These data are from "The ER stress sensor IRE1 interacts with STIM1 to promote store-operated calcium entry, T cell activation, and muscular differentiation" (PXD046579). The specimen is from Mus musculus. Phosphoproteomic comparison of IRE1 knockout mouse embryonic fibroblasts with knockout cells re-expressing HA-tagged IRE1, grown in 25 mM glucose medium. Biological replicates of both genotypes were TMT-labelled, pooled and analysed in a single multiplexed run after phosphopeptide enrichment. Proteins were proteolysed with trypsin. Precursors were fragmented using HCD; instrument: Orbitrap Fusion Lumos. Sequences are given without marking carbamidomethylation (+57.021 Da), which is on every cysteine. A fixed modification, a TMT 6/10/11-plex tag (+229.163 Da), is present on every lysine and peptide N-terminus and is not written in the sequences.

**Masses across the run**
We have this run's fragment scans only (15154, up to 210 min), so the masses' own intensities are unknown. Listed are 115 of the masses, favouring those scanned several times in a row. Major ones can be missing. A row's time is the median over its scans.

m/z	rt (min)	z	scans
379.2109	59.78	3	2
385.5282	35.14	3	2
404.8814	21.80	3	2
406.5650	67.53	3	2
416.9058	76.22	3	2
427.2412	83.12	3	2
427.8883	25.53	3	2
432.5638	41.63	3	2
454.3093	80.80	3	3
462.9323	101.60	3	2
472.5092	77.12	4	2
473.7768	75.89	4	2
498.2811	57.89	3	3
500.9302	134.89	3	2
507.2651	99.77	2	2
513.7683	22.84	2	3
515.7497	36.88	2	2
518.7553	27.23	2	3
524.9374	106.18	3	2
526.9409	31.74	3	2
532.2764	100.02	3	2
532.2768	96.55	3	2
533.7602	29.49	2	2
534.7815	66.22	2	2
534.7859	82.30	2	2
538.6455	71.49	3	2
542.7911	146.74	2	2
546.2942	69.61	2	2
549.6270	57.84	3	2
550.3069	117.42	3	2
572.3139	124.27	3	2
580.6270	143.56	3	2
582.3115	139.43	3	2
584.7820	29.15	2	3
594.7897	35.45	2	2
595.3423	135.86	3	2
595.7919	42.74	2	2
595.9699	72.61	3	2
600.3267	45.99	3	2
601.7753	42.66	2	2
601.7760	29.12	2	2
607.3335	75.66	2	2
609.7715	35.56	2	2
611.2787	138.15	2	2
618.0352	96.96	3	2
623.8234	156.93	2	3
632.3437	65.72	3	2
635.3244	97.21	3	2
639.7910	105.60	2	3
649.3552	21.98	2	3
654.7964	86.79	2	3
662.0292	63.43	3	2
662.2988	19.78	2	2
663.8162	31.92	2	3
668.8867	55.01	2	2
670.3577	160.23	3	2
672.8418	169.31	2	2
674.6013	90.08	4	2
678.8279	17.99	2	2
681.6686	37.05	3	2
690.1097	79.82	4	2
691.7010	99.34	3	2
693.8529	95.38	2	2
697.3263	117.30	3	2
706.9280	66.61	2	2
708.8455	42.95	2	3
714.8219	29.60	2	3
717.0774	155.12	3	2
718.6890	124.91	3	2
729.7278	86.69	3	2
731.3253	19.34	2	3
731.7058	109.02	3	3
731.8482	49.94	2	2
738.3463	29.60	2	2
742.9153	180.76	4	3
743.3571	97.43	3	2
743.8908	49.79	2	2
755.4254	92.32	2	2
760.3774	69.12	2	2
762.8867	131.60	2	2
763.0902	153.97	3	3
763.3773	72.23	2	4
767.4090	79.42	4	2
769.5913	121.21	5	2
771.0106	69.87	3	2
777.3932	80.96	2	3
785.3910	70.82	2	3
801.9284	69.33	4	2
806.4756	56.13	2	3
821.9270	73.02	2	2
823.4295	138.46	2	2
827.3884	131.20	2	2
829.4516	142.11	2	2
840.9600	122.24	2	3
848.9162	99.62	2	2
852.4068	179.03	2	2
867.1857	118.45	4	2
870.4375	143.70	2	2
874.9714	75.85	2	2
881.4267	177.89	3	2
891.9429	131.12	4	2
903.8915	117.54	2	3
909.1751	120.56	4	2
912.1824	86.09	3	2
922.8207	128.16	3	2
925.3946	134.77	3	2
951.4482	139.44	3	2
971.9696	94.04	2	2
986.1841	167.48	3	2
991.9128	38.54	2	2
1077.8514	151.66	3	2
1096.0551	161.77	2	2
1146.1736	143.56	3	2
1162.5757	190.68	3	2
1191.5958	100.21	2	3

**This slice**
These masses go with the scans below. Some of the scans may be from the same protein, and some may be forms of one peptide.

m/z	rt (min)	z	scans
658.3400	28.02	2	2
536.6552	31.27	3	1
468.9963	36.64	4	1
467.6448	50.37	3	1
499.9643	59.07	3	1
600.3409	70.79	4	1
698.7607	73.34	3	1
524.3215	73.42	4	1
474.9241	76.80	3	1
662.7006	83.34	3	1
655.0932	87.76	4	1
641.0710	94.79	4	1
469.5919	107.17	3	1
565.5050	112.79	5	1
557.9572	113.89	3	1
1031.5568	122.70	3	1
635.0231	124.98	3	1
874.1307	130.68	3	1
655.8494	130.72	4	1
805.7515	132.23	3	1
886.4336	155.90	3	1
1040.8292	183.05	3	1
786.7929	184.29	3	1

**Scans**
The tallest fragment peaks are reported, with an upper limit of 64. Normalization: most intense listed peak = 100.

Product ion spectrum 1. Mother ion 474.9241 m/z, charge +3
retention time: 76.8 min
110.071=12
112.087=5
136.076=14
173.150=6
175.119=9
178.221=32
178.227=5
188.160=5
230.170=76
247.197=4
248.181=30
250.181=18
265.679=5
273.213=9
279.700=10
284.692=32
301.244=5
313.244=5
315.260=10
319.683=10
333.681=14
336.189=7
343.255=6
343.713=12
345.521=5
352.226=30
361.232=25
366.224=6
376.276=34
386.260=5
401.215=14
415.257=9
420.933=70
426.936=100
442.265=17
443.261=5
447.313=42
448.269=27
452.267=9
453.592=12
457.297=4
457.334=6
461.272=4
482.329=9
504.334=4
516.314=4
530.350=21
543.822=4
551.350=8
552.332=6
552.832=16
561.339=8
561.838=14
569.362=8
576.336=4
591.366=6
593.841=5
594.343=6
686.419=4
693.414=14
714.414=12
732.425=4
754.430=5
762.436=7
Fragment annotation: y1 = 376.276, y2 = 447.313, y3 = 594.343, b1 = 343.255, b2²⁺ = 250.181, b3²⁺ = 333.681, y3-CH4SO = 530.350, y3-H2O = 576.336, y4-CH4SO = 693.414, b2-NH3 = 482.329, b3-H3PO4²⁺ = 284.692, b4-H3PO4²⁺ = 366.224, a1 = 315.260, precursor-H3PO4³⁺ = 442.265, precursor-CH4SO³⁺ = 453.592, Imm-R-NH3 = 112.087, Imm-Y = 136.076, intact tag = 230.170
Sequence: IRS(ph)YM(ox)AK
ID confidence: secure
Protein: Large ribosomal subunit protein eL29 (Rpl29, P47915)

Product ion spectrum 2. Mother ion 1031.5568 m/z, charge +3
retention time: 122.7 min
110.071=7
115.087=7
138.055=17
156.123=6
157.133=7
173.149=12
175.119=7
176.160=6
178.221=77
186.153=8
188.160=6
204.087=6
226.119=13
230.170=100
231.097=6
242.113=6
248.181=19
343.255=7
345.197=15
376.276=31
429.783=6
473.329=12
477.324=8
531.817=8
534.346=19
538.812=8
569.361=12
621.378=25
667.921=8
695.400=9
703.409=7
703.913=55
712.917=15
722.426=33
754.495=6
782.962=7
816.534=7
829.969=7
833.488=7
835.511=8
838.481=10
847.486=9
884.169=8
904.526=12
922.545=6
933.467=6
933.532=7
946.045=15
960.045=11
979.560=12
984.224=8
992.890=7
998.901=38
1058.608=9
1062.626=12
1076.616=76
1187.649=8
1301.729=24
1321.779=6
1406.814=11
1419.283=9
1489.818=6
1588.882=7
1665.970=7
Fragment annotation: y1 = 376.276, y2 = 477.324, y3 = 534.346, y4 = 621.378, y5 = 722.426, y6 = 835.511, y7 = 922.545, y8 = 979.560, y9 = 1076.616, y9²⁺ = 538.812, y11 = 1301.729, y13 = 1489.818, y14 = 1588.882, b1 = 345.197, b3²⁺ = 429.783, y7-H2O = 904.526, y9-H2O = 1058.608, y10-NH3 = 1187.649, b6-H3PO4²⁺ = 569.361, b9-H3PO4 = 1406.814, b9-H3PO4²⁺ = 703.913, b12-H3PO4²⁺ = 847.486, b14-H3PO4²⁺ = 960.045, precursor-H3PO4³⁺ = 998.901, int(PQ) = 226.119, int(PGS) = 242.113, intact tag = 230.170
Sequence: DKRPLS(ph)GPDVSTPQPGSLTSGTK
ID confidence: probable
Protein: Serine/threonine-protein kinase PAK 4 (Pak4, Q8BTW9)

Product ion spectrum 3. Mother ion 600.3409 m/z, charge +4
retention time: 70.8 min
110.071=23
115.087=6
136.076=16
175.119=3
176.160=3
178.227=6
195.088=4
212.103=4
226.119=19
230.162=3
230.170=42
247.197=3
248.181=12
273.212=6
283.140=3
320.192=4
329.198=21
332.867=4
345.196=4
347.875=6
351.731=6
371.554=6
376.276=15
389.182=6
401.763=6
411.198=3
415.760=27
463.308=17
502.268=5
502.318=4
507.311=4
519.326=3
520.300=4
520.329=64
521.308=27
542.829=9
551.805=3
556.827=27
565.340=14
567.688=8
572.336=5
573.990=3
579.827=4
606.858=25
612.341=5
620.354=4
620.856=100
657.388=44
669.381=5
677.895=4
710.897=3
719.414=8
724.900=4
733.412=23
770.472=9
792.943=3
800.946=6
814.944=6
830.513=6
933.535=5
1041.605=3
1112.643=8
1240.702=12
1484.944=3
Fragment annotation: y1 = 376.276, y2 = 463.308, y3 = 520.329, y4 = 657.388, y4²⁺ = 329.198, y5 = 770.472, y6 = 933.535, y8²⁺ = 579.827, b1 = 345.196, b2²⁺ = 351.731, b3 = 830.513, b3²⁺ = 415.760, b5 = 1041.605, b5²⁺ = 521.308, b6 = 1112.643, b6²⁺ = 556.827, b7 = 1240.702, b7²⁺ = 620.856, b8²⁺ = 669.381, b9²⁺ = 733.412, b10²⁺ = 814.944, y3-H2O = 502.318, y4-H2O²⁺ = 320.192, b7-NH3²⁺ = 612.341, b9-NH3²⁺ = 724.900, int(HG) = 195.088, int(PN) = 212.103, int(QP) = 226.119, int(PNA) = 283.140, int(PQY) = 389.182, int(QPNA) = 411.198, int(PQYL) = 502.268, Imm-H = 110.071, Imm-Y = 136.076, intact tag = 230.170
Sequence: DKQPNAQPQYLHGSK
ID confidence: secure
Protein: Cytoplasmic FMR1-interacting protein 1 (Cyfip1, Q7TMB8)

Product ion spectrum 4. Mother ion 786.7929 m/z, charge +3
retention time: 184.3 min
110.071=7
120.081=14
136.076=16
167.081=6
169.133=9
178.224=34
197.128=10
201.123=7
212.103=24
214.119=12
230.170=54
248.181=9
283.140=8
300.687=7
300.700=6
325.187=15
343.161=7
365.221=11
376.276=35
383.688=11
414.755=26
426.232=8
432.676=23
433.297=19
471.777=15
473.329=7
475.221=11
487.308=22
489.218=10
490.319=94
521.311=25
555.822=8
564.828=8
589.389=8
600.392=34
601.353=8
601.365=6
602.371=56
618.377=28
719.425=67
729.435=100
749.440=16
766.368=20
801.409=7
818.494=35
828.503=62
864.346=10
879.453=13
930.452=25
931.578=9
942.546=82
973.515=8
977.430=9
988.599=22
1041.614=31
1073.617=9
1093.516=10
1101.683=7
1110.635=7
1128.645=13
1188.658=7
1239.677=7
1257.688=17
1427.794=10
Fragment annotation: y1 = 376.276, y2 = 433.297, y3 = 490.319, y4 = 618.377, y5 = 719.425, y6 = 818.494, y7 = 931.578, y8 = 988.599, y9 = 1101.683, b3 = 487.308, b4 = 600.392, b5 = 729.435, b6 = 828.503, b7 = 942.546, b8 = 1041.614, b9 = 1128.645, b10 = 1257.688, b12 = 1427.794, y4-NH3 = 601.353, b9-H2O = 1110.635, b10-H2O = 1239.677, int(TV) = 201.123, int(VN) = 214.119, int(EVN) = 343.161, intact tag = 230.170
Sequence: GTVIEVNVSELGLVTQGGK
ID confidence: secure
Protein: Ribosome biogenesis protein NSA2 homolog (Nsa2, Q9CR47)

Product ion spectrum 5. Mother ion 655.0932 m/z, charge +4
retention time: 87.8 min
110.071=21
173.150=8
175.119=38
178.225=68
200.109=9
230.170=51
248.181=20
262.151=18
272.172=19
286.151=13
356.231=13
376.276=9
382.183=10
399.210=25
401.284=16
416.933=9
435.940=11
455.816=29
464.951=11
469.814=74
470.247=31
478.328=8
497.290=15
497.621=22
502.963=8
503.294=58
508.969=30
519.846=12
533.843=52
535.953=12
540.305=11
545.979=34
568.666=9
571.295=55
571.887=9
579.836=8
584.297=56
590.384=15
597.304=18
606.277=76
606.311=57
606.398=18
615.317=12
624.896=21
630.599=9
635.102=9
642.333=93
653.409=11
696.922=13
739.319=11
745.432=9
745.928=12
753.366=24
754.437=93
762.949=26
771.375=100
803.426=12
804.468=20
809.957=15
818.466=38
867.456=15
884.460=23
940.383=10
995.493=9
Fragment annotation: y1 = 175.119, y2 = 262.151, y3 = 399.210, y3²⁺ = 200.109, y4 = 470.247, y5 = 571.295, y5²⁺ = 286.151, y6 = 642.333, y7 = 771.375, y8 = 884.460, y16³⁺ = 606.277, b3²⁺ = 401.284, b4²⁺ = 469.814, b5²⁺ = 533.843, b5³⁺ = 356.231, b6²⁺ = 590.384, b10²⁺ = 803.426, b10³⁺ = 535.953, b11²⁺ = 867.456, y3-NH3 = 382.183, y7-H2O = 753.366, y9-NH3 = 995.493, b7-H3PO4²⁺ = 624.896, b8-H3PO4²⁺ = 653.409, b9-H3PO4²⁺ = 696.922, b10-H3PO4²⁺ = 754.437, b11-H3PO4²⁺ = 818.466, precursor-H3PO4⁴⁺ = 630.599, Imm-H = 110.071, intact tag = 230.170
Sequence: TKLHQLS(ph)GSDQLEATAHSR
ID confidence: probable
Next best: TKLHQLSGS(ph)DQLEATAHSR [outside chance]
Protein: C-Jun-amino-terminal kinase-interacting protein 4 (Spag9, Q58A65)

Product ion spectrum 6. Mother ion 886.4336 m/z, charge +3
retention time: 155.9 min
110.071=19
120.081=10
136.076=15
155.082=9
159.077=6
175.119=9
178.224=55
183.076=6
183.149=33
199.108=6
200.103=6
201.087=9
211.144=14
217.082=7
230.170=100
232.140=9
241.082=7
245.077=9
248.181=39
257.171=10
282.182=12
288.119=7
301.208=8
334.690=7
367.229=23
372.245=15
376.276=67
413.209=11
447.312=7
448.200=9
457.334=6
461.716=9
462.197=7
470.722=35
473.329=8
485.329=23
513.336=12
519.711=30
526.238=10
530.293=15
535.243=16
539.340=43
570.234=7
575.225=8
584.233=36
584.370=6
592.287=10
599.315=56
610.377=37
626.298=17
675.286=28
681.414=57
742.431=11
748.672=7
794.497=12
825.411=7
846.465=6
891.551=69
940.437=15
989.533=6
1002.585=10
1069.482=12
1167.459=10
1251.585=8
Fragment annotation: y1 = 376.276, y2 = 539.340, y3 = 610.377, y4 = 681.414, y5 = 794.497, y6 = 891.551, b1 = 367.229, b2 = 530.293, b5²⁺ = 462.197, b6²⁺ = 519.711, b7 = 1167.459, b7²⁺ = 584.233, y7-NH3 = 1002.585, b3-H3PO4 = 599.315, b5-H3PO4 = 825.411, b5-H3PO4²⁺ = 413.209, b6-H3PO4 = 940.437, b6-H3PO4²⁺ = 470.722, b7-H3PO4 = 1069.482, b7-H3PO4²⁺ = 535.243, b7-H2O²⁺ = 575.225, b9-H2O²⁺ = 675.286, int(SA) = 159.077, int(AE-H2O) = 183.076, int(PI-CO) = 183.149, int(AQ) = 200.103, int(AE) = 201.087, int(PI) = 211.144, int(ED-CO) = 217.082, int(ED) = 245.077, int(PIA) = 282.182, int(SAE) = 288.119, Imm-H = 110.071, Imm-Y = 136.076, intact tag = 230.170
Sequence: HYS(ph)PEDELSAEAQPIAAYK
ID confidence: secure
Protein: AP2 associated kinase 1 (Aak1, A0A571BEI2)

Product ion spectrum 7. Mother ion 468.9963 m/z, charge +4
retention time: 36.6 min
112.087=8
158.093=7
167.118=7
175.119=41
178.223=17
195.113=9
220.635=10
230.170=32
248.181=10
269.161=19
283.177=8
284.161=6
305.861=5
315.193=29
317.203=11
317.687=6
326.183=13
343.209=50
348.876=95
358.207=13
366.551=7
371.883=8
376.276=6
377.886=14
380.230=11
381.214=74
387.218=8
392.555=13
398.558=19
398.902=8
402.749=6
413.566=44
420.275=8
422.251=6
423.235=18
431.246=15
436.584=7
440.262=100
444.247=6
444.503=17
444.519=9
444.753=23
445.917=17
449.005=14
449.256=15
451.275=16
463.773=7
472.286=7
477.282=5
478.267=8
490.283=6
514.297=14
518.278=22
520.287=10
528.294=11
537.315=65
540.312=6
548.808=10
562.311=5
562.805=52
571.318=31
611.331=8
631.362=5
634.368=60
Fragment annotation: y1 = 175.119, y3 = 343.209, y4 = 440.262, y4²⁺ = 220.635, y5 = 537.315, y5²⁺ = 269.161, y6 = 634.368, y6²⁺ = 317.687, b1 = 317.203, b2 = 431.246, b3 = 518.278, b4 = 631.362, b6²⁺ = 472.286, b6³⁺ = 315.193, b7³⁺ = 358.207, y1-NH3 = 158.093, y3-NH3 = 326.183, y4-H2O = 422.251, y4-NH3 = 423.235, y5-NH3 = 520.287, b6-NH3²⁺ = 463.773, b7-NH3²⁺ = 528.294, b8-H3PO4²⁺ = 571.318, a3 = 490.283, precursor-H3PO4⁴⁺ = 444.503, int(PP-CO) = 167.118, int(PP) = 195.113, Imm-R-NH3 = 112.087, intact tag = 230.170, precursor-H3PO4⁴⁺ iso1 = 444.753
Sequence: SNSLRRES(ph)PPPPAR
ID confidence: secure
Protein: Serine/threonine-protein kinase PAK 4 (Pak4, Q8BTW9)

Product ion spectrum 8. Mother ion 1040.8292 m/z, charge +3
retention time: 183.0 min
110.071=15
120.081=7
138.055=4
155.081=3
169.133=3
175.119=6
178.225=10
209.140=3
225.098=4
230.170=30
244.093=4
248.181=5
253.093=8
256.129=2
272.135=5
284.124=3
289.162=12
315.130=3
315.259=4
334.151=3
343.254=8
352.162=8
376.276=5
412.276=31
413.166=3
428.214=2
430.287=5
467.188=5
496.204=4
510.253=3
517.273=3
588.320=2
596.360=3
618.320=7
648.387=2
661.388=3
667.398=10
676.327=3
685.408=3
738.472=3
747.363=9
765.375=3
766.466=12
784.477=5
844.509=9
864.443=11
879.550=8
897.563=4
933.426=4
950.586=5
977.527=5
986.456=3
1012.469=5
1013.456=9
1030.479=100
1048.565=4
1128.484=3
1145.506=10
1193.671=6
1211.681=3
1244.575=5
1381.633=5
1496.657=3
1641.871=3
Fragment annotation: y1 = 175.119, y2 = 289.162, y4 = 517.273, y5 = 618.320, y6 = 747.363, y8 = 933.426, y9 = 1030.479, y10 = 1145.506, y11 = 1244.575, y12 = 1381.633, y13 = 1496.657, b1 = 343.254, b2 = 510.253, b5 = 765.375, b6 = 864.443, b7 = 977.527, b8 = 1048.565, y2-NH3 = 272.135, y9-H2O = 1012.469, y9-NH3 = 1013.456, y10-NH3 = 1128.484, b2-H3PO4 = 412.276, b4-H3PO4 = 596.360, b4-H2O = 676.327, b5-H3PO4 = 667.398, b6-H3PO4 = 766.466, b7-H3PO4 = 879.550, b8-H3PO4 = 950.586, b10-H3PO4 = 1193.671, b14-H3PO4 = 1641.871, a1 = 315.259, int(PG) = 155.081, int(DH-CO) = 225.098, int(QD) = 244.093, int(DH) = 253.093, int(PSA) = 256.129, int(PGE) = 284.124, int(AQD) = 315.130, int(VDH) = 352.162, int(PGEE) = 413.166, int(LAQD) = 428.214, int(DHVD) = 467.188, Imm-H = 110.071, Imm-F = 120.081, intact tag = 230.170
Sequence: LS(ph)PSAVLAQDFSVDHVDPGEETVENR
ID confidence: probable
Protein: Sperm-associated antigen 5 (Spag5, Q7TME2)

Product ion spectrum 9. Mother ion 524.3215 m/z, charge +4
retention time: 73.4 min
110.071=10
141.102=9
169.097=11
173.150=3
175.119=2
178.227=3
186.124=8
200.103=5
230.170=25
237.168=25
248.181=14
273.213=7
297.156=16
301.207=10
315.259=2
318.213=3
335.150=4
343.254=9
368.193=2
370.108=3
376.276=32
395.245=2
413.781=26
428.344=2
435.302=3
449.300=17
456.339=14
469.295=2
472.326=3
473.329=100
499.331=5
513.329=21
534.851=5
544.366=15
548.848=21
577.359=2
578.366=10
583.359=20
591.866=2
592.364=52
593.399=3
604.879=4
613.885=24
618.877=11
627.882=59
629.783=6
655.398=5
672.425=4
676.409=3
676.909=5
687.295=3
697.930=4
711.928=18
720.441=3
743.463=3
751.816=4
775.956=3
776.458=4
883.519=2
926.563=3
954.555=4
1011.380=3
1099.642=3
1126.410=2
Fragment annotation: y1 = 376.276, y2 = 473.329, y2²⁺ = 237.168, y3 = 544.366, y4 = 672.425, y5 = 743.463, b1 = 301.207, b3 = 469.295, b4²⁺ = 413.781, b5²⁺ = 449.300, b6²⁺ = 513.329, b7²⁺ = 548.848, b8²⁺ = 592.364, b9²⁺ = 627.882, b10²⁺ = 676.409, b11²⁺ = 711.928, b12²⁺ = 775.956, y4-NH3 = 655.398, b8-H2O²⁺ = 583.359, b9-H2O²⁺ = 618.877, a1 = 273.213, int(PA-CO) = 141.102, int(PA) = 169.097, int(AQ) = 200.103, int(PAQ) = 297.156, int(APAQ) = 368.193, intact tag = 230.170, b10²⁺ iso1 = 676.909, b12²⁺ iso1 = 776.458
Sequence: APAKAQASAPAQAPK
ID confidence: secure
Protein: Large ribosomal subunit protein eL29 (Rpl29, P47915)

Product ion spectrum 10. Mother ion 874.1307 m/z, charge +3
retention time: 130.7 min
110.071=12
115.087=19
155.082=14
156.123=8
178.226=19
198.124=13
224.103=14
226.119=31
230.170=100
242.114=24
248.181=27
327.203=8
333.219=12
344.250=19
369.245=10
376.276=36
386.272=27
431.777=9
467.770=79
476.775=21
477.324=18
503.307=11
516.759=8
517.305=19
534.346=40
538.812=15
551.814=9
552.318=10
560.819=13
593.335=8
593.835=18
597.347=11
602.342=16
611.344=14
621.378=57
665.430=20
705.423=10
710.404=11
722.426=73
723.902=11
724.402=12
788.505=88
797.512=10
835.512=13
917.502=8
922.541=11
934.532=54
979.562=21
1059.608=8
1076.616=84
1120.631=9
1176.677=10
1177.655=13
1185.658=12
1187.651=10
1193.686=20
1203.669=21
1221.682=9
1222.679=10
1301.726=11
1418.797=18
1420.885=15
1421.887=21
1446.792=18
Against scan 2, the neutral mass is about 472.28 Da lighter. Recurring here: that scan's y4, y5, y6, y7, y8, y9, y9²⁺ and y11.
Fragment annotation: y1 = 376.276, y2 = 477.324, y3 = 534.346, y4 = 621.378, y5 = 722.426, y6 = 835.512, y7 = 922.541, y8 = 979.562, y9 = 1076.616, y9²⁺ = 538.812, y11 = 1301.726, b1 = 386.272, b7²⁺ = 516.759, y10-NH3 = 1187.651, y10-H2O²⁺ = 593.835, b4-H3PO4 = 665.430, b4-H3PO4²⁺ = 333.219, b7-H3PO4 = 934.532, b7-H3PO4²⁺ = 467.770, b8-H3PO4²⁺ = 517.305, b9-H3PO4 = 1120.631, b9-H3PO4²⁺ = 560.819, b10-H3PO4 = 1221.682, b10-H3PO4²⁺ = 611.344, b12-H3PO4 = 1446.792, b12-H3PO4²⁺ = 723.902, int(GP) = 155.082, int(PQ-CO) = 198.124, int(PGS-H2O) = 224.103, int(PQ) = 226.119, int(PGS) = 242.114, intact tag = 230.170, b12-H3PO4²⁺ iso1 = 724.402, b10-H3PO4 iso1 = 1222.679
Sequence: RPLS(ph)GPDVSTPQPGSLTSGTK
ID confidence: secure
Protein: Serine/threonine-protein kinase PAK 4 (Pak4, Q8BTW9)

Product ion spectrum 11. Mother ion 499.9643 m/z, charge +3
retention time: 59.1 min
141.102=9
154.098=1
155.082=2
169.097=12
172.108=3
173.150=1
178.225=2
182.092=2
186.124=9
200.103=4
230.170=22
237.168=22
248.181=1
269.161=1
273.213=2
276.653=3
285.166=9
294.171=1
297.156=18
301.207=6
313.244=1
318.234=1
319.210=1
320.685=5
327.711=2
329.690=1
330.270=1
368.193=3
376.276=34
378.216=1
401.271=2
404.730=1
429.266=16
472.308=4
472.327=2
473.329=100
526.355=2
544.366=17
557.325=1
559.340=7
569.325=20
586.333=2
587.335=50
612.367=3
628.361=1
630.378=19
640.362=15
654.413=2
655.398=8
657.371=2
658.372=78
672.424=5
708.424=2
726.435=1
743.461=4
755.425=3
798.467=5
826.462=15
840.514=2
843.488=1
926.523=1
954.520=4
Compared with scan 9, this peptide measures about 596.39 Da lighter. Shared peaks include that scan's b1, y1, y2, y2²⁺, y3, y4 and y5.
Fragment annotation: y1 = 376.276, y2 = 473.329, y2²⁺ = 237.168, y3 = 544.366, y4 = 672.424, y5 = 743.461, y6 = 840.514, b1 = 301.207, b2 = 429.266, b4 = 587.335, b5 = 658.372, b6 = 755.425, b7 = 826.462, b8 = 954.520, y3-H2O = 526.355, y4-H2O = 654.413, y4-NH3 = 655.398, y5-NH3 = 726.435, b4-H2O = 569.325, b5-H2O = 640.362, a1 = 273.213, a2 = 401.271, a3 = 472.308, a4 = 559.340, a5 = 630.378, a7 = 798.467, a8 = 926.523, int(AP-CO) = 141.102, int(AP) = 169.097, int(QA-CO) = 172.108, int(QA) = 200.103, int(PAQ) = 297.156, int(APAQ) = 368.193, intact tag = 230.170
Sequence: AQASAPAQAPK
ID confidence: secure
Protein: Large ribosomal subunit protein eL29 (Rpl29, P47915)

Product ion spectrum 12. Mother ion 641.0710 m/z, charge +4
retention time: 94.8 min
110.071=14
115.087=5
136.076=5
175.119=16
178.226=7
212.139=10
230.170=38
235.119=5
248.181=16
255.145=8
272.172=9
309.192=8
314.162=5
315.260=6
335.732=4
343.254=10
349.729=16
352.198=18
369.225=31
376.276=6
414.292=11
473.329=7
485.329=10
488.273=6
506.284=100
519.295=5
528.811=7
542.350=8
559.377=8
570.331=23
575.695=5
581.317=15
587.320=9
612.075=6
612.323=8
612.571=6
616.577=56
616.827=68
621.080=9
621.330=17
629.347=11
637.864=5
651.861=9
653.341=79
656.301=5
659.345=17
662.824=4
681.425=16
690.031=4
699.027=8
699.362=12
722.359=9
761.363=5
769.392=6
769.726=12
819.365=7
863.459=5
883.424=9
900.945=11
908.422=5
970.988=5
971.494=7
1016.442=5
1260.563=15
Fragment annotation: y1 = 175.119, y2 = 272.172, y3 = 369.225, y4 = 506.284, y6 = 722.359, y8 = 908.422, y11²⁺ = 662.824, b1 = 343.254, b2 = 414.292, b3 = 485.329, b4 = 542.350, b5²⁺ = 349.729, b8²⁺ = 528.811, b15²⁺ = 970.988, y2-NH3 = 255.145, y3-NH3 = 352.198, y4-H2O = 488.273, y13-H3PO4²⁺ = 761.363, y15-H3PO4²⁺ = 883.424, b5-NH3 = 681.425, b9-H3PO4²⁺ = 570.331, b10-H3PO4²⁺ = 651.861, a1 = 315.260, precursor-H3PO4⁴⁺ = 616.577, int(HP) = 235.119, int(PRADTD) = 656.301, Imm-H = 110.071, Imm-Y = 136.076, intact tag = 230.170, precursor-H3PO4⁴⁺ iso1 = 616.827, b15²⁺ iso1 = 971.494
Sequence: LAAGRPFNT(ph)YPRADTDHPPR
ID confidence: secure
Protein: Serine/threonine-protein kinase PAK 4 (Pak4, Q8BTW9)

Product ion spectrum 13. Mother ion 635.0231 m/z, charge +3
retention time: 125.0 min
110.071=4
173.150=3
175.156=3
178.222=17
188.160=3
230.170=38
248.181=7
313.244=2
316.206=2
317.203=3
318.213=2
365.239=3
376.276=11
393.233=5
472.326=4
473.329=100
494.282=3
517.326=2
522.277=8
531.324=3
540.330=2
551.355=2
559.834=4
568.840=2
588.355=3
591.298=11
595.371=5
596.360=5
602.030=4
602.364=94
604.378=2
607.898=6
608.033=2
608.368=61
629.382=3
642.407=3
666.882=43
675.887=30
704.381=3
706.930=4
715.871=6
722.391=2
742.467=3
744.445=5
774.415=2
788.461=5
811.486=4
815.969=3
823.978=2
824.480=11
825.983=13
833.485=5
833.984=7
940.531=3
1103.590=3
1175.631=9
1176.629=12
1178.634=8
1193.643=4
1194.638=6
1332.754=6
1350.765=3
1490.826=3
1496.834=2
Fragment annotation: y1 = 376.276, y2 = 473.329, y3 = 588.355, y5 = 744.445, y6²⁺ = 551.355, y7²⁺ = 607.898, b1 = 393.233, b2 = 522.277, b8²⁺ = 715.871, y8-H3PO4²⁺ = 642.407, y9-H3PO4²⁺ = 706.930, b3-H3PO4 = 591.298, b4-H3PO4 = 704.381, b5-H3PO4²⁺ = 531.324, b6-H3PO4²⁺ = 559.834, b8-H3PO4 = 1332.754, b8-H3PO4²⁺ = 666.882, a1 = 365.239, a2 = 494.282, precursor-H3PO4³⁺ = 602.364, int(KGVD) = 629.382, intact tag = 230.170
Sequence: YES(ph)LKGVDPK
ID confidence: secure
Protein: Large ribosomal subunit protein eL29 (Rpl29, P47915)

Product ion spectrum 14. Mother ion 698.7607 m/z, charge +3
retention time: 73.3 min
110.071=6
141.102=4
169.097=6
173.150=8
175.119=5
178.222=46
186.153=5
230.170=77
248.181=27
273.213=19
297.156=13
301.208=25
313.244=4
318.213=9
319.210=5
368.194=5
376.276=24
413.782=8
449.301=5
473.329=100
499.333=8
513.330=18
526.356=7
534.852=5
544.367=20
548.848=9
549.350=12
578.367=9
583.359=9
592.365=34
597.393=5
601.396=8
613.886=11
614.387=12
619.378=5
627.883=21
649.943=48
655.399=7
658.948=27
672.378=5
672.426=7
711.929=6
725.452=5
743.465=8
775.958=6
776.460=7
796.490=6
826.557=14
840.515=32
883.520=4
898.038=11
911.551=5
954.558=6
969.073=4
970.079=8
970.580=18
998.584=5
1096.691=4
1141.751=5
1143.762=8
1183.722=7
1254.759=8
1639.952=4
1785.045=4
The same neutral mass as scan 9, in a different charge state and at about the same time. Shared peaks include that scan's b9²⁺, b11²⁺, b12²⁺, y1, y2, y3, y4 and y5.
Fragment annotation: y1 = 376.276, y2 = 473.329, y3 = 544.367, y4 = 672.426, y5 = 743.465, y6 = 840.515, y7 = 911.551, y8 = 998.584, b1 = 301.208, b4 = 826.557, b4²⁺ = 413.782, b5²⁺ = 449.301, b6²⁺ = 513.330, b7 = 1096.691, b7²⁺ = 548.848, b8 = 1183.722, b8²⁺ = 592.365, b9 = 1254.759, b9²⁺ = 627.883, b11²⁺ = 711.929, b12²⁺ = 775.958, y3-H2O = 526.356, y4-NH3 = 655.399, b8-H2O²⁺ = 583.359, a1 = 273.213, int(PA-CO) = 141.102, int(PA) = 169.097, int(PAQ) = 297.156, int(APAQ) = 368.194, int(PAKA) = 597.393, int(PAKAQ) = 725.452, int(PAKAQA) = 796.490, intact tag = 230.170, b7²⁺ iso1 = 549.350, b12²⁺ iso1 = 776.460
Sequence: APAKAQASAPAQAPK
ID confidence: secure
Protein: Large ribosomal subunit protein eL29 (Rpl29, P47915)

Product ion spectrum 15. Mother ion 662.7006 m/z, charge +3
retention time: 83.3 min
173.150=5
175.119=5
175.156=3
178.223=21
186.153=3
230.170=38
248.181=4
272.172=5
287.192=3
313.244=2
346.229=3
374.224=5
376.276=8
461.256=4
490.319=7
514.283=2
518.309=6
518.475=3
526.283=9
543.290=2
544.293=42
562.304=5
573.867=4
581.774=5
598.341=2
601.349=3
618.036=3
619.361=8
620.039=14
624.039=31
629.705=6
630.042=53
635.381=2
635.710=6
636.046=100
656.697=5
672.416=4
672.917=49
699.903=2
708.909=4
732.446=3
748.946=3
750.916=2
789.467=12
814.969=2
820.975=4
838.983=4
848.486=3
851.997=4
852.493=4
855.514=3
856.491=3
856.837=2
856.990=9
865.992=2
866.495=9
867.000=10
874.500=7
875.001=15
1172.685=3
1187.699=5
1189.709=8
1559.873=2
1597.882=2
Fragment annotation: y1 = 376.276, y2 = 490.319, y3 = 619.361, y4 = 732.446, y5 = 789.467, y6²⁺ = 573.867, y8²⁺ = 672.917, b1 = 287.192, b2 = 374.224, b3 = 461.256, y3-H2O = 601.349, b4-H3PO4 = 544.293, b9-H3PO4²⁺ = 635.381, b10-H3PO4²⁺ = 699.903, a2 = 346.229, precursor-H3PO4³⁺ = 630.042, precursor-H2O³⁺ = 656.697, int(PTKGIE) = 855.514, intact tag = 230.170
Sequence: GSST(ph)PTKGIENK
ID confidence: probable
Protein: C-Jun-amino-terminal kinase-interacting protein 4 (Spag9, Q58A65)

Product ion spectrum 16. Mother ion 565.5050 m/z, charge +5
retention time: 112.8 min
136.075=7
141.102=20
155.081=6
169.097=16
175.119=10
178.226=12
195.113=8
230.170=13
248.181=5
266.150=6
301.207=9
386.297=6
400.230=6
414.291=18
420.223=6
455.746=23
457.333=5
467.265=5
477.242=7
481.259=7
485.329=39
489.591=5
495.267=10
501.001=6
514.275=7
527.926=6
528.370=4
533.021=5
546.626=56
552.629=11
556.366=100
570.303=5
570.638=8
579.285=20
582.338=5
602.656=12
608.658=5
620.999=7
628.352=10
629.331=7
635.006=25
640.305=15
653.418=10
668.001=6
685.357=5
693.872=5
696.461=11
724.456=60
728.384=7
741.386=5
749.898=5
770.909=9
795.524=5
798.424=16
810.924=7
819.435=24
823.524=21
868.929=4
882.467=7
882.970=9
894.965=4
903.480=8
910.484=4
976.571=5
Fragment annotation: y1 = 175.119, y3 = 400.230, y7 = 910.484, y7²⁺ = 455.746, y13³⁺ = 527.926, y15³⁺ = 579.285, b1 = 301.207, b2 = 414.291, b3 = 485.329, b4 = 556.366, b5 = 653.418, b6 = 724.456, b7 = 823.524, y12-H3PO4²⁺ = 693.872, y14-H3PO4²⁺ = 770.909, y15-H3PO4²⁺ = 819.435, y17-H3PO4²⁺ = 903.480, a2 = 386.297, a3 = 457.333, a4 = 528.370, a6 = 696.461, a7 = 795.524, int(AP-CO) = 141.102, int(PG) = 155.081, int(AP) = 169.097, int(PP) = 195.113, int(PPA) = 266.150, int(PPAPG) = 420.223, intact tag = 230.170
Sequence: ALAAPAVPPAPGPPGPRS(ph)PQREPQR
ID confidence: secure
Protein: Serine/threonine-protein kinase PAK 4 (Pak4, Q8BTW9)

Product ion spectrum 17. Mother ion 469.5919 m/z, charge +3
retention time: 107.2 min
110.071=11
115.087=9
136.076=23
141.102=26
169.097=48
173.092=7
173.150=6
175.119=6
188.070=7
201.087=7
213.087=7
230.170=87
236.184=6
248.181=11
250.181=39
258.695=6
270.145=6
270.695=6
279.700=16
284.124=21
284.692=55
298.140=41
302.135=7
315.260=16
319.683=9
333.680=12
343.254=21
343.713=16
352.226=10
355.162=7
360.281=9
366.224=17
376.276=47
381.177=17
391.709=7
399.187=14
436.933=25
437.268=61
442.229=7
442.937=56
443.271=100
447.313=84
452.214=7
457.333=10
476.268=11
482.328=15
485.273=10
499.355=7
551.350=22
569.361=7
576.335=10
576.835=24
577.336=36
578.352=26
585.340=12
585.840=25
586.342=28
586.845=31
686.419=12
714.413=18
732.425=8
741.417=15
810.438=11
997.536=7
Against scan 1, the neutral mass is about 16.00 Da lighter. Shared peaks include that scan's b1, b2²⁺, b3²⁺, y1 and y2. Moved by the same mass: that scan's y3 to 578.352.
Fragment annotation: y1 = 376.276, y2 = 447.313, y3 = 578.352, y4 = 741.417, b1 = 343.254, b2 = 499.355, b2²⁺ = 250.181, b3²⁺ = 333.680, y5-H3PO4 = 810.438, b2-NH3 = 482.328, b3-H3PO4²⁺ = 284.692, b4-H3PO4²⁺ = 366.224, a1 = 315.260, precursor-H3PO4³⁺ = 436.933, Imm-Y = 136.076, intact tag = 230.170
Sequence: IRS(ph)YMAK
ID confidence: secure
Protein: Large ribosomal subunit protein eL29 (Rpl29, P47915)

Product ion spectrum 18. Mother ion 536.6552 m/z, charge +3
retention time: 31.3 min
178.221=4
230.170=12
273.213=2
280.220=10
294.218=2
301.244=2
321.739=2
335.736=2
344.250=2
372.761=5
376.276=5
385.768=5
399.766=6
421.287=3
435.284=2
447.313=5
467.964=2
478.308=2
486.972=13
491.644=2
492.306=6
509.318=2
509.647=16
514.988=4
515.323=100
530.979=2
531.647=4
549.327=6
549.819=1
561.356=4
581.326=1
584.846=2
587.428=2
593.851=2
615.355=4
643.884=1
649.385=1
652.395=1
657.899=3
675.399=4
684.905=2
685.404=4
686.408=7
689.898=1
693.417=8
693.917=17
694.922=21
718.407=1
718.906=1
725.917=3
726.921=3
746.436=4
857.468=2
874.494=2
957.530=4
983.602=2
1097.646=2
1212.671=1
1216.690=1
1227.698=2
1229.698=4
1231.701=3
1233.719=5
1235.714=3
Fragment annotation: y1 = 376.276, y2 = 447.313, y3 = 561.356, y4 = 675.399, y5 = 746.436, y6 = 874.494, b1 = 587.428, b1²⁺ = 294.218, b6²⁺ = 581.326, y6-NH3 = 857.468, y7-CH4SO = 957.530, b5-CH4SO = 983.602, b6-CH4SO = 1097.646, precursor-CH4SO³⁺ = 515.323, precursor-NH3³⁺ = 530.979, intact tag = 230.170
Sequence: KM(ox)QANNAK
ID confidence: probable
Protein: Large ribosomal subunit protein eL29 (Rpl29, P47915)

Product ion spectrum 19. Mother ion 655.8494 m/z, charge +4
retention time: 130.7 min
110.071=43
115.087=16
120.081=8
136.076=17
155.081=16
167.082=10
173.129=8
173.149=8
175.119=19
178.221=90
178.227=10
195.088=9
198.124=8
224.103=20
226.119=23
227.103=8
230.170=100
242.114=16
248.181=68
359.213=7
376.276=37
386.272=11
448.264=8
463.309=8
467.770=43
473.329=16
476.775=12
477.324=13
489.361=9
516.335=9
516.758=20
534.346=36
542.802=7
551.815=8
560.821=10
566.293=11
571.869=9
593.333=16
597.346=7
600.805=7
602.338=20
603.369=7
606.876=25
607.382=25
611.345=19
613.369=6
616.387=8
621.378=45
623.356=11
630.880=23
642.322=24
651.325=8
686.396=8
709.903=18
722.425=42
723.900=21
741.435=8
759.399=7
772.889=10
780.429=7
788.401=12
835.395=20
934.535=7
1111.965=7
Same neutral mass as scan 10, in a different charge state and at about the same time. Shared peaks include that scan's b1, b7²⁺, y1, y2, y3, y4 and y5.
Fragment annotation: y1 = 376.276, y2 = 477.324, y3 = 534.346, y4 = 621.378, y5 = 722.425, b1 = 386.272, b7²⁺ = 516.758, b8²⁺ = 566.293, b12²⁺ = 772.889, y3-H2O = 516.335, y4-H2O = 603.369, b7-H3PO4 = 934.535, b7-H3PO4²⁺ = 467.770, b9-H3PO4²⁺ = 560.821, b9-H2O²⁺ = 600.805, b10-H3PO4²⁺ = 611.345, b10-H2O²⁺ = 651.325, b12-H3PO4²⁺ = 723.900, int(PGS-H2O) = 224.103, int(PGS) = 242.114, intact tag = 230.170
Sequence: RPLS(ph)GPDVSTPQPGSLTSGTK
ID confidence: secure
Protein: Serine/threonine-protein kinase PAK 4 (Pak4, Q8BTW9)

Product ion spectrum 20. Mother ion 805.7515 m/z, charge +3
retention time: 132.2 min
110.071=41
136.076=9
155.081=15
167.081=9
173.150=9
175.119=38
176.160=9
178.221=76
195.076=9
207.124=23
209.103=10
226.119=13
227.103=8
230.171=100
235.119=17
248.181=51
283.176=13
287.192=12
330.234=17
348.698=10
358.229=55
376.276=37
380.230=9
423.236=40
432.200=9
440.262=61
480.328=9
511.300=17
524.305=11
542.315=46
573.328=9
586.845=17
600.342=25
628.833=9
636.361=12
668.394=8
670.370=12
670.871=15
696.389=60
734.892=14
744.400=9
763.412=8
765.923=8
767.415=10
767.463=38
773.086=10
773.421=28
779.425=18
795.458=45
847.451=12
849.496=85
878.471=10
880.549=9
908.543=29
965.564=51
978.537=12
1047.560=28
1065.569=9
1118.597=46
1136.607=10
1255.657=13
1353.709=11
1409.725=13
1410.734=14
Fragment annotation: y1 = 175.119, y4 = 440.262, y5 = 511.300, y8 = 849.496, y9 = 978.537, b1 = 287.192, b2 = 358.229, b4 = 542.315, b6 = 696.389, b7 = 795.458, b8 = 908.543, b9 = 965.564, b11²⁺ = 600.342, y4-NH3 = 423.236, y10-H3PO4 = 1047.560, y11-H3PO4 = 1118.597, y12-H3PO4 = 1255.657, y14-H3PO4 = 1409.725, b4-H2O = 524.305, b13-H3PO4²⁺ = 670.370, b14-H3PO4²⁺ = 734.892, b16-H3PO4²⁺ = 847.451, a2 = 330.234, a6 = 668.394, a7 = 767.463, a8 = 880.549, precursor-H3PO4³⁺ = 773.086, int(PG) = 155.081, int(PH-CO) = 207.124, int(HA) = 209.103, int(PQ) = 226.119, int(EP) = 227.103, int(PH) = 235.119, Imm-H = 110.071, intact tag = 230.171, b13-H3PO4²⁺ iso1 = 670.871, y14-H3PO4 iso1 = 1410.734
Sequence: GAPSPGVLGPHAS(ph)EPQLAPPAR
ID confidence: secure
Protein: Serine/threonine-protein kinase PAK 4 (Pak4, Q8BTW9)

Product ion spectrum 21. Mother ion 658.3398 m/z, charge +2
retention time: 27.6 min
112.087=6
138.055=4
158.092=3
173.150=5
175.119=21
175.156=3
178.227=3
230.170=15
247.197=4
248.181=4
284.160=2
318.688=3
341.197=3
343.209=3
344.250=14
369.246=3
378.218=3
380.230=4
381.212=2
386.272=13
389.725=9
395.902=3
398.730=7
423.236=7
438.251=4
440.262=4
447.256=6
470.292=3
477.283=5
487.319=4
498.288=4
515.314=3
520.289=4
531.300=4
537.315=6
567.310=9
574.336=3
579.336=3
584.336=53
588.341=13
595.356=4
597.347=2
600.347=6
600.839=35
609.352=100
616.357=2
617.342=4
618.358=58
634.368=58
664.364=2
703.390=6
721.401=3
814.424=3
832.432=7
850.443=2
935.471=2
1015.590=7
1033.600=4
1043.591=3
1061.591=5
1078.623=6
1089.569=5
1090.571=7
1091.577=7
Relative to scan 7, this peptide measures about 557.29 Da lighter. The peaks in common include scan 7's y1, y3, y4, y5 and y6.
Fragment annotation: y1 = 175.119, y3 = 343.209, y4 = 440.262, y5 = 537.315, y6 = 634.368, b1 = 386.272, b2 = 515.314, y1-NH3 = 158.092, y4-NH3 = 423.236, y5-NH3 = 520.289, y6-NH3 = 617.342, y7-H3PO4 = 703.390, y8-H3PO4 = 832.432, b2-NH3 = 498.288, b3-H3PO4 = 584.336, b4-H3PO4²⁺ = 341.197, b5-H3PO4²⁺ = 389.725, b6-H3PO4²⁺ = 438.251, b8-H3PO4 = 1043.591, a2 = 487.319, precursor-H3PO4²⁺ = 609.352, Imm-R-NH3 = 112.087, intact tag = 230.170
Sequence: RES(ph)PPPPAR
ID confidence: secure
Protein: Serine/threonine-protein kinase PAK 4 (Pak4, Q8BTW9)

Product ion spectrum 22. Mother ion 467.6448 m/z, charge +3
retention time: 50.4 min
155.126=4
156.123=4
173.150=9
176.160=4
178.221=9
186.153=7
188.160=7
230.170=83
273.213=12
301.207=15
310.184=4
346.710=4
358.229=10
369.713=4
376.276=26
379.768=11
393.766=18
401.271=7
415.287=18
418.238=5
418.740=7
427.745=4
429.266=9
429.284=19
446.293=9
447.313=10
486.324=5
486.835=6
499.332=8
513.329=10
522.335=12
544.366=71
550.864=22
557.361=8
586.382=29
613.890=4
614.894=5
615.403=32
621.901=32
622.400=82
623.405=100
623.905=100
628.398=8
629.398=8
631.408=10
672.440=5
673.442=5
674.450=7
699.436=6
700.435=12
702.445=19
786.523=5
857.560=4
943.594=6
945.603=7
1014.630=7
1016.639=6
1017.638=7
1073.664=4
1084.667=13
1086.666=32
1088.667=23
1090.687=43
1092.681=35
Fragment annotation: y1 = 376.276, y2 = 447.313, y3 = 544.366, y4 = 615.403, y5²⁺ = 486.835, y7²⁺ = 550.864, b1 = 301.207, b2 = 358.229, b3 = 429.266, b4 = 786.523, b4²⁺ = 393.766, b5 = 857.560, b5²⁺ = 429.284, b7²⁺ = 513.329, a1 = 273.213, a3 = 401.271, int(GAK) = 486.324, int(GAKA) = 557.361, intact tag = 230.170
Sequence: AGAKAPAK
ID confidence: secure
Protein: Large ribosomal subunit protein eL29 (Rpl29, P47915)

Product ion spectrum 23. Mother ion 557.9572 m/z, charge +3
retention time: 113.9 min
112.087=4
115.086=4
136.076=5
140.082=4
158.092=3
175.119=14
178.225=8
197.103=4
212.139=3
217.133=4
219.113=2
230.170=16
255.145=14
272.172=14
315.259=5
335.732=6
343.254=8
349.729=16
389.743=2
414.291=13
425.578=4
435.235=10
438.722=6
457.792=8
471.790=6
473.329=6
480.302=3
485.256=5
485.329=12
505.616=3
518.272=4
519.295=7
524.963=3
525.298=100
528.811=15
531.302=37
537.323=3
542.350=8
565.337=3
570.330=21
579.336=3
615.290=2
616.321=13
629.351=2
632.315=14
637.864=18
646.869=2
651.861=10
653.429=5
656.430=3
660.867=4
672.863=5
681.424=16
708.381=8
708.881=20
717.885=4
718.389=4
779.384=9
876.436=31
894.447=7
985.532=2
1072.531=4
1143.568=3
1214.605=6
Relative to scan 12, this peptide measures about 889.41 Da lighter. The peaks in common include scan 12's b1, b2, b3, b4, b5²⁺, b8²⁺, y1 and y2.
Fragment annotation: y1 = 175.119, y2 = 272.172, y3 = 435.235, b1 = 343.254, b2 = 414.291, b3 = 485.329, b4 = 542.350, b5²⁺ = 349.729, b7²⁺ = 471.790, b8²⁺ = 528.811, y1-NH3 = 158.092, y2-NH3 = 255.145, y4-H3PO4 = 518.272, y5-H3PO4 = 632.315, y6-H3PO4 = 779.384, y7-H3PO4 = 876.436, y7-H3PO4²⁺ = 438.722, y11-H3PO4²⁺ = 616.321, b5-NH3 = 681.424, b6-NH3²⁺ = 389.743, b9-H3PO4²⁺ = 570.330, b10-H3PO4²⁺ = 651.861, a1 = 315.259, precursor-H3PO4³⁺ = 525.298, Imm-R-NH3 = 112.087, Imm-Y = 136.076, intact tag = 230.170
Sequence: LAAGRPFNT(ph)YPR
ID confidence: secure
Protein: Serine/threonine-protein kinase PAK 4 (Pak4, Q8BTW9)

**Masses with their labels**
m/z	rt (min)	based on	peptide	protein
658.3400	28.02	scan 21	RES(ph)PPPPAR	Pak4
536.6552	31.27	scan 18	KM(ox)QANNAK	Rpl29
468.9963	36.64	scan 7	SNSLRRES(ph)PPPPAR	Pak4
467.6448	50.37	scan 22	AGAKAPAK	Rpl29
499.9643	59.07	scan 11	AQASAPAQAPK	Rpl29
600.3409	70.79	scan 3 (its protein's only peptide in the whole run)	DKQPNAQPQYLHGSK	Cyfip1 (rests on one peptide)
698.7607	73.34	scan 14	APAKAQASAPAQAPK	Rpl29
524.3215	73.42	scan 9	APAKAQASAPAQAPK	Rpl29
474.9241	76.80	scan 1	IRS(ph)YM(ox)AK	Rpl29
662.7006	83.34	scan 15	GSST(ph)PTKGIENK	Spag9
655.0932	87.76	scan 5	TKLHQLS(ph)GSDQLEATAHSR (site uncertain)	Spag9
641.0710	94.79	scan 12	LAAGRPFNT(ph)YPRADTDHPPR	Pak4
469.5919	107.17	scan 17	IRS(ph)YMAK	Rpl29
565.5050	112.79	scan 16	ALAAPAVPPAPGPPGPRS(ph)PQREPQR	Pak4
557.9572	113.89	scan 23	LAAGRPFNT(ph)YPR	Pak4
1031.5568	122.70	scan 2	DKRPLS(ph)GPDVSTPQPGSLTSGTK	Pak4
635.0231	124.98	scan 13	YES(ph)LKGVDPK	Rpl29
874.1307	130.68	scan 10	RPLS(ph)GPDVSTPQPGSLTSGTK	Pak4
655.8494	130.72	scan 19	RPLS(ph)GPDVSTPQPGSLTSGTK	Pak4
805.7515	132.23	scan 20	GAPSPGVLGPHAS(ph)EPQLAPPAR	Pak4
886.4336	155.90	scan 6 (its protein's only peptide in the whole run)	HYS(ph)PEDELSAEAQPIAAYK	Aak1 (rests on one peptide)
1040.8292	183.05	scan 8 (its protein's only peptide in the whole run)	LS(ph)PSAVLAQDFSVDHVDPGEETVENR	Spag5 (rests on one peptide)
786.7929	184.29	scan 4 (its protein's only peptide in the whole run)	GTVIEVNVSELGLVTQGGK	Nsa2 (rests on one peptide)

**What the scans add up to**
- Scans 1, 9, 11, 13, 14, 17, 18 and 22: 6 peptides of Large ribosomal subunit protein eL29 (Rpl29, P47915). These scans cover residues 29-38, 56-63, 106-112 and 127-145 of its 160 residues.
- Scans 2, 7, 10, 12, 16, 19, 20, 21 and 23: 8 peptides of Serine/threonine-protein kinase PAK 4 (Pak4, Q8BTW9). These scans cover residues 97-110, 176-218 and 254-300 of its 593 residues.
- Scans 5 and 15: 2 peptides of C-Jun-amino-terminal kinase-interacting protein 4 (Spag9, Q58A65). These scans cover residues 177-195 and 362-373 of its 1321 residues.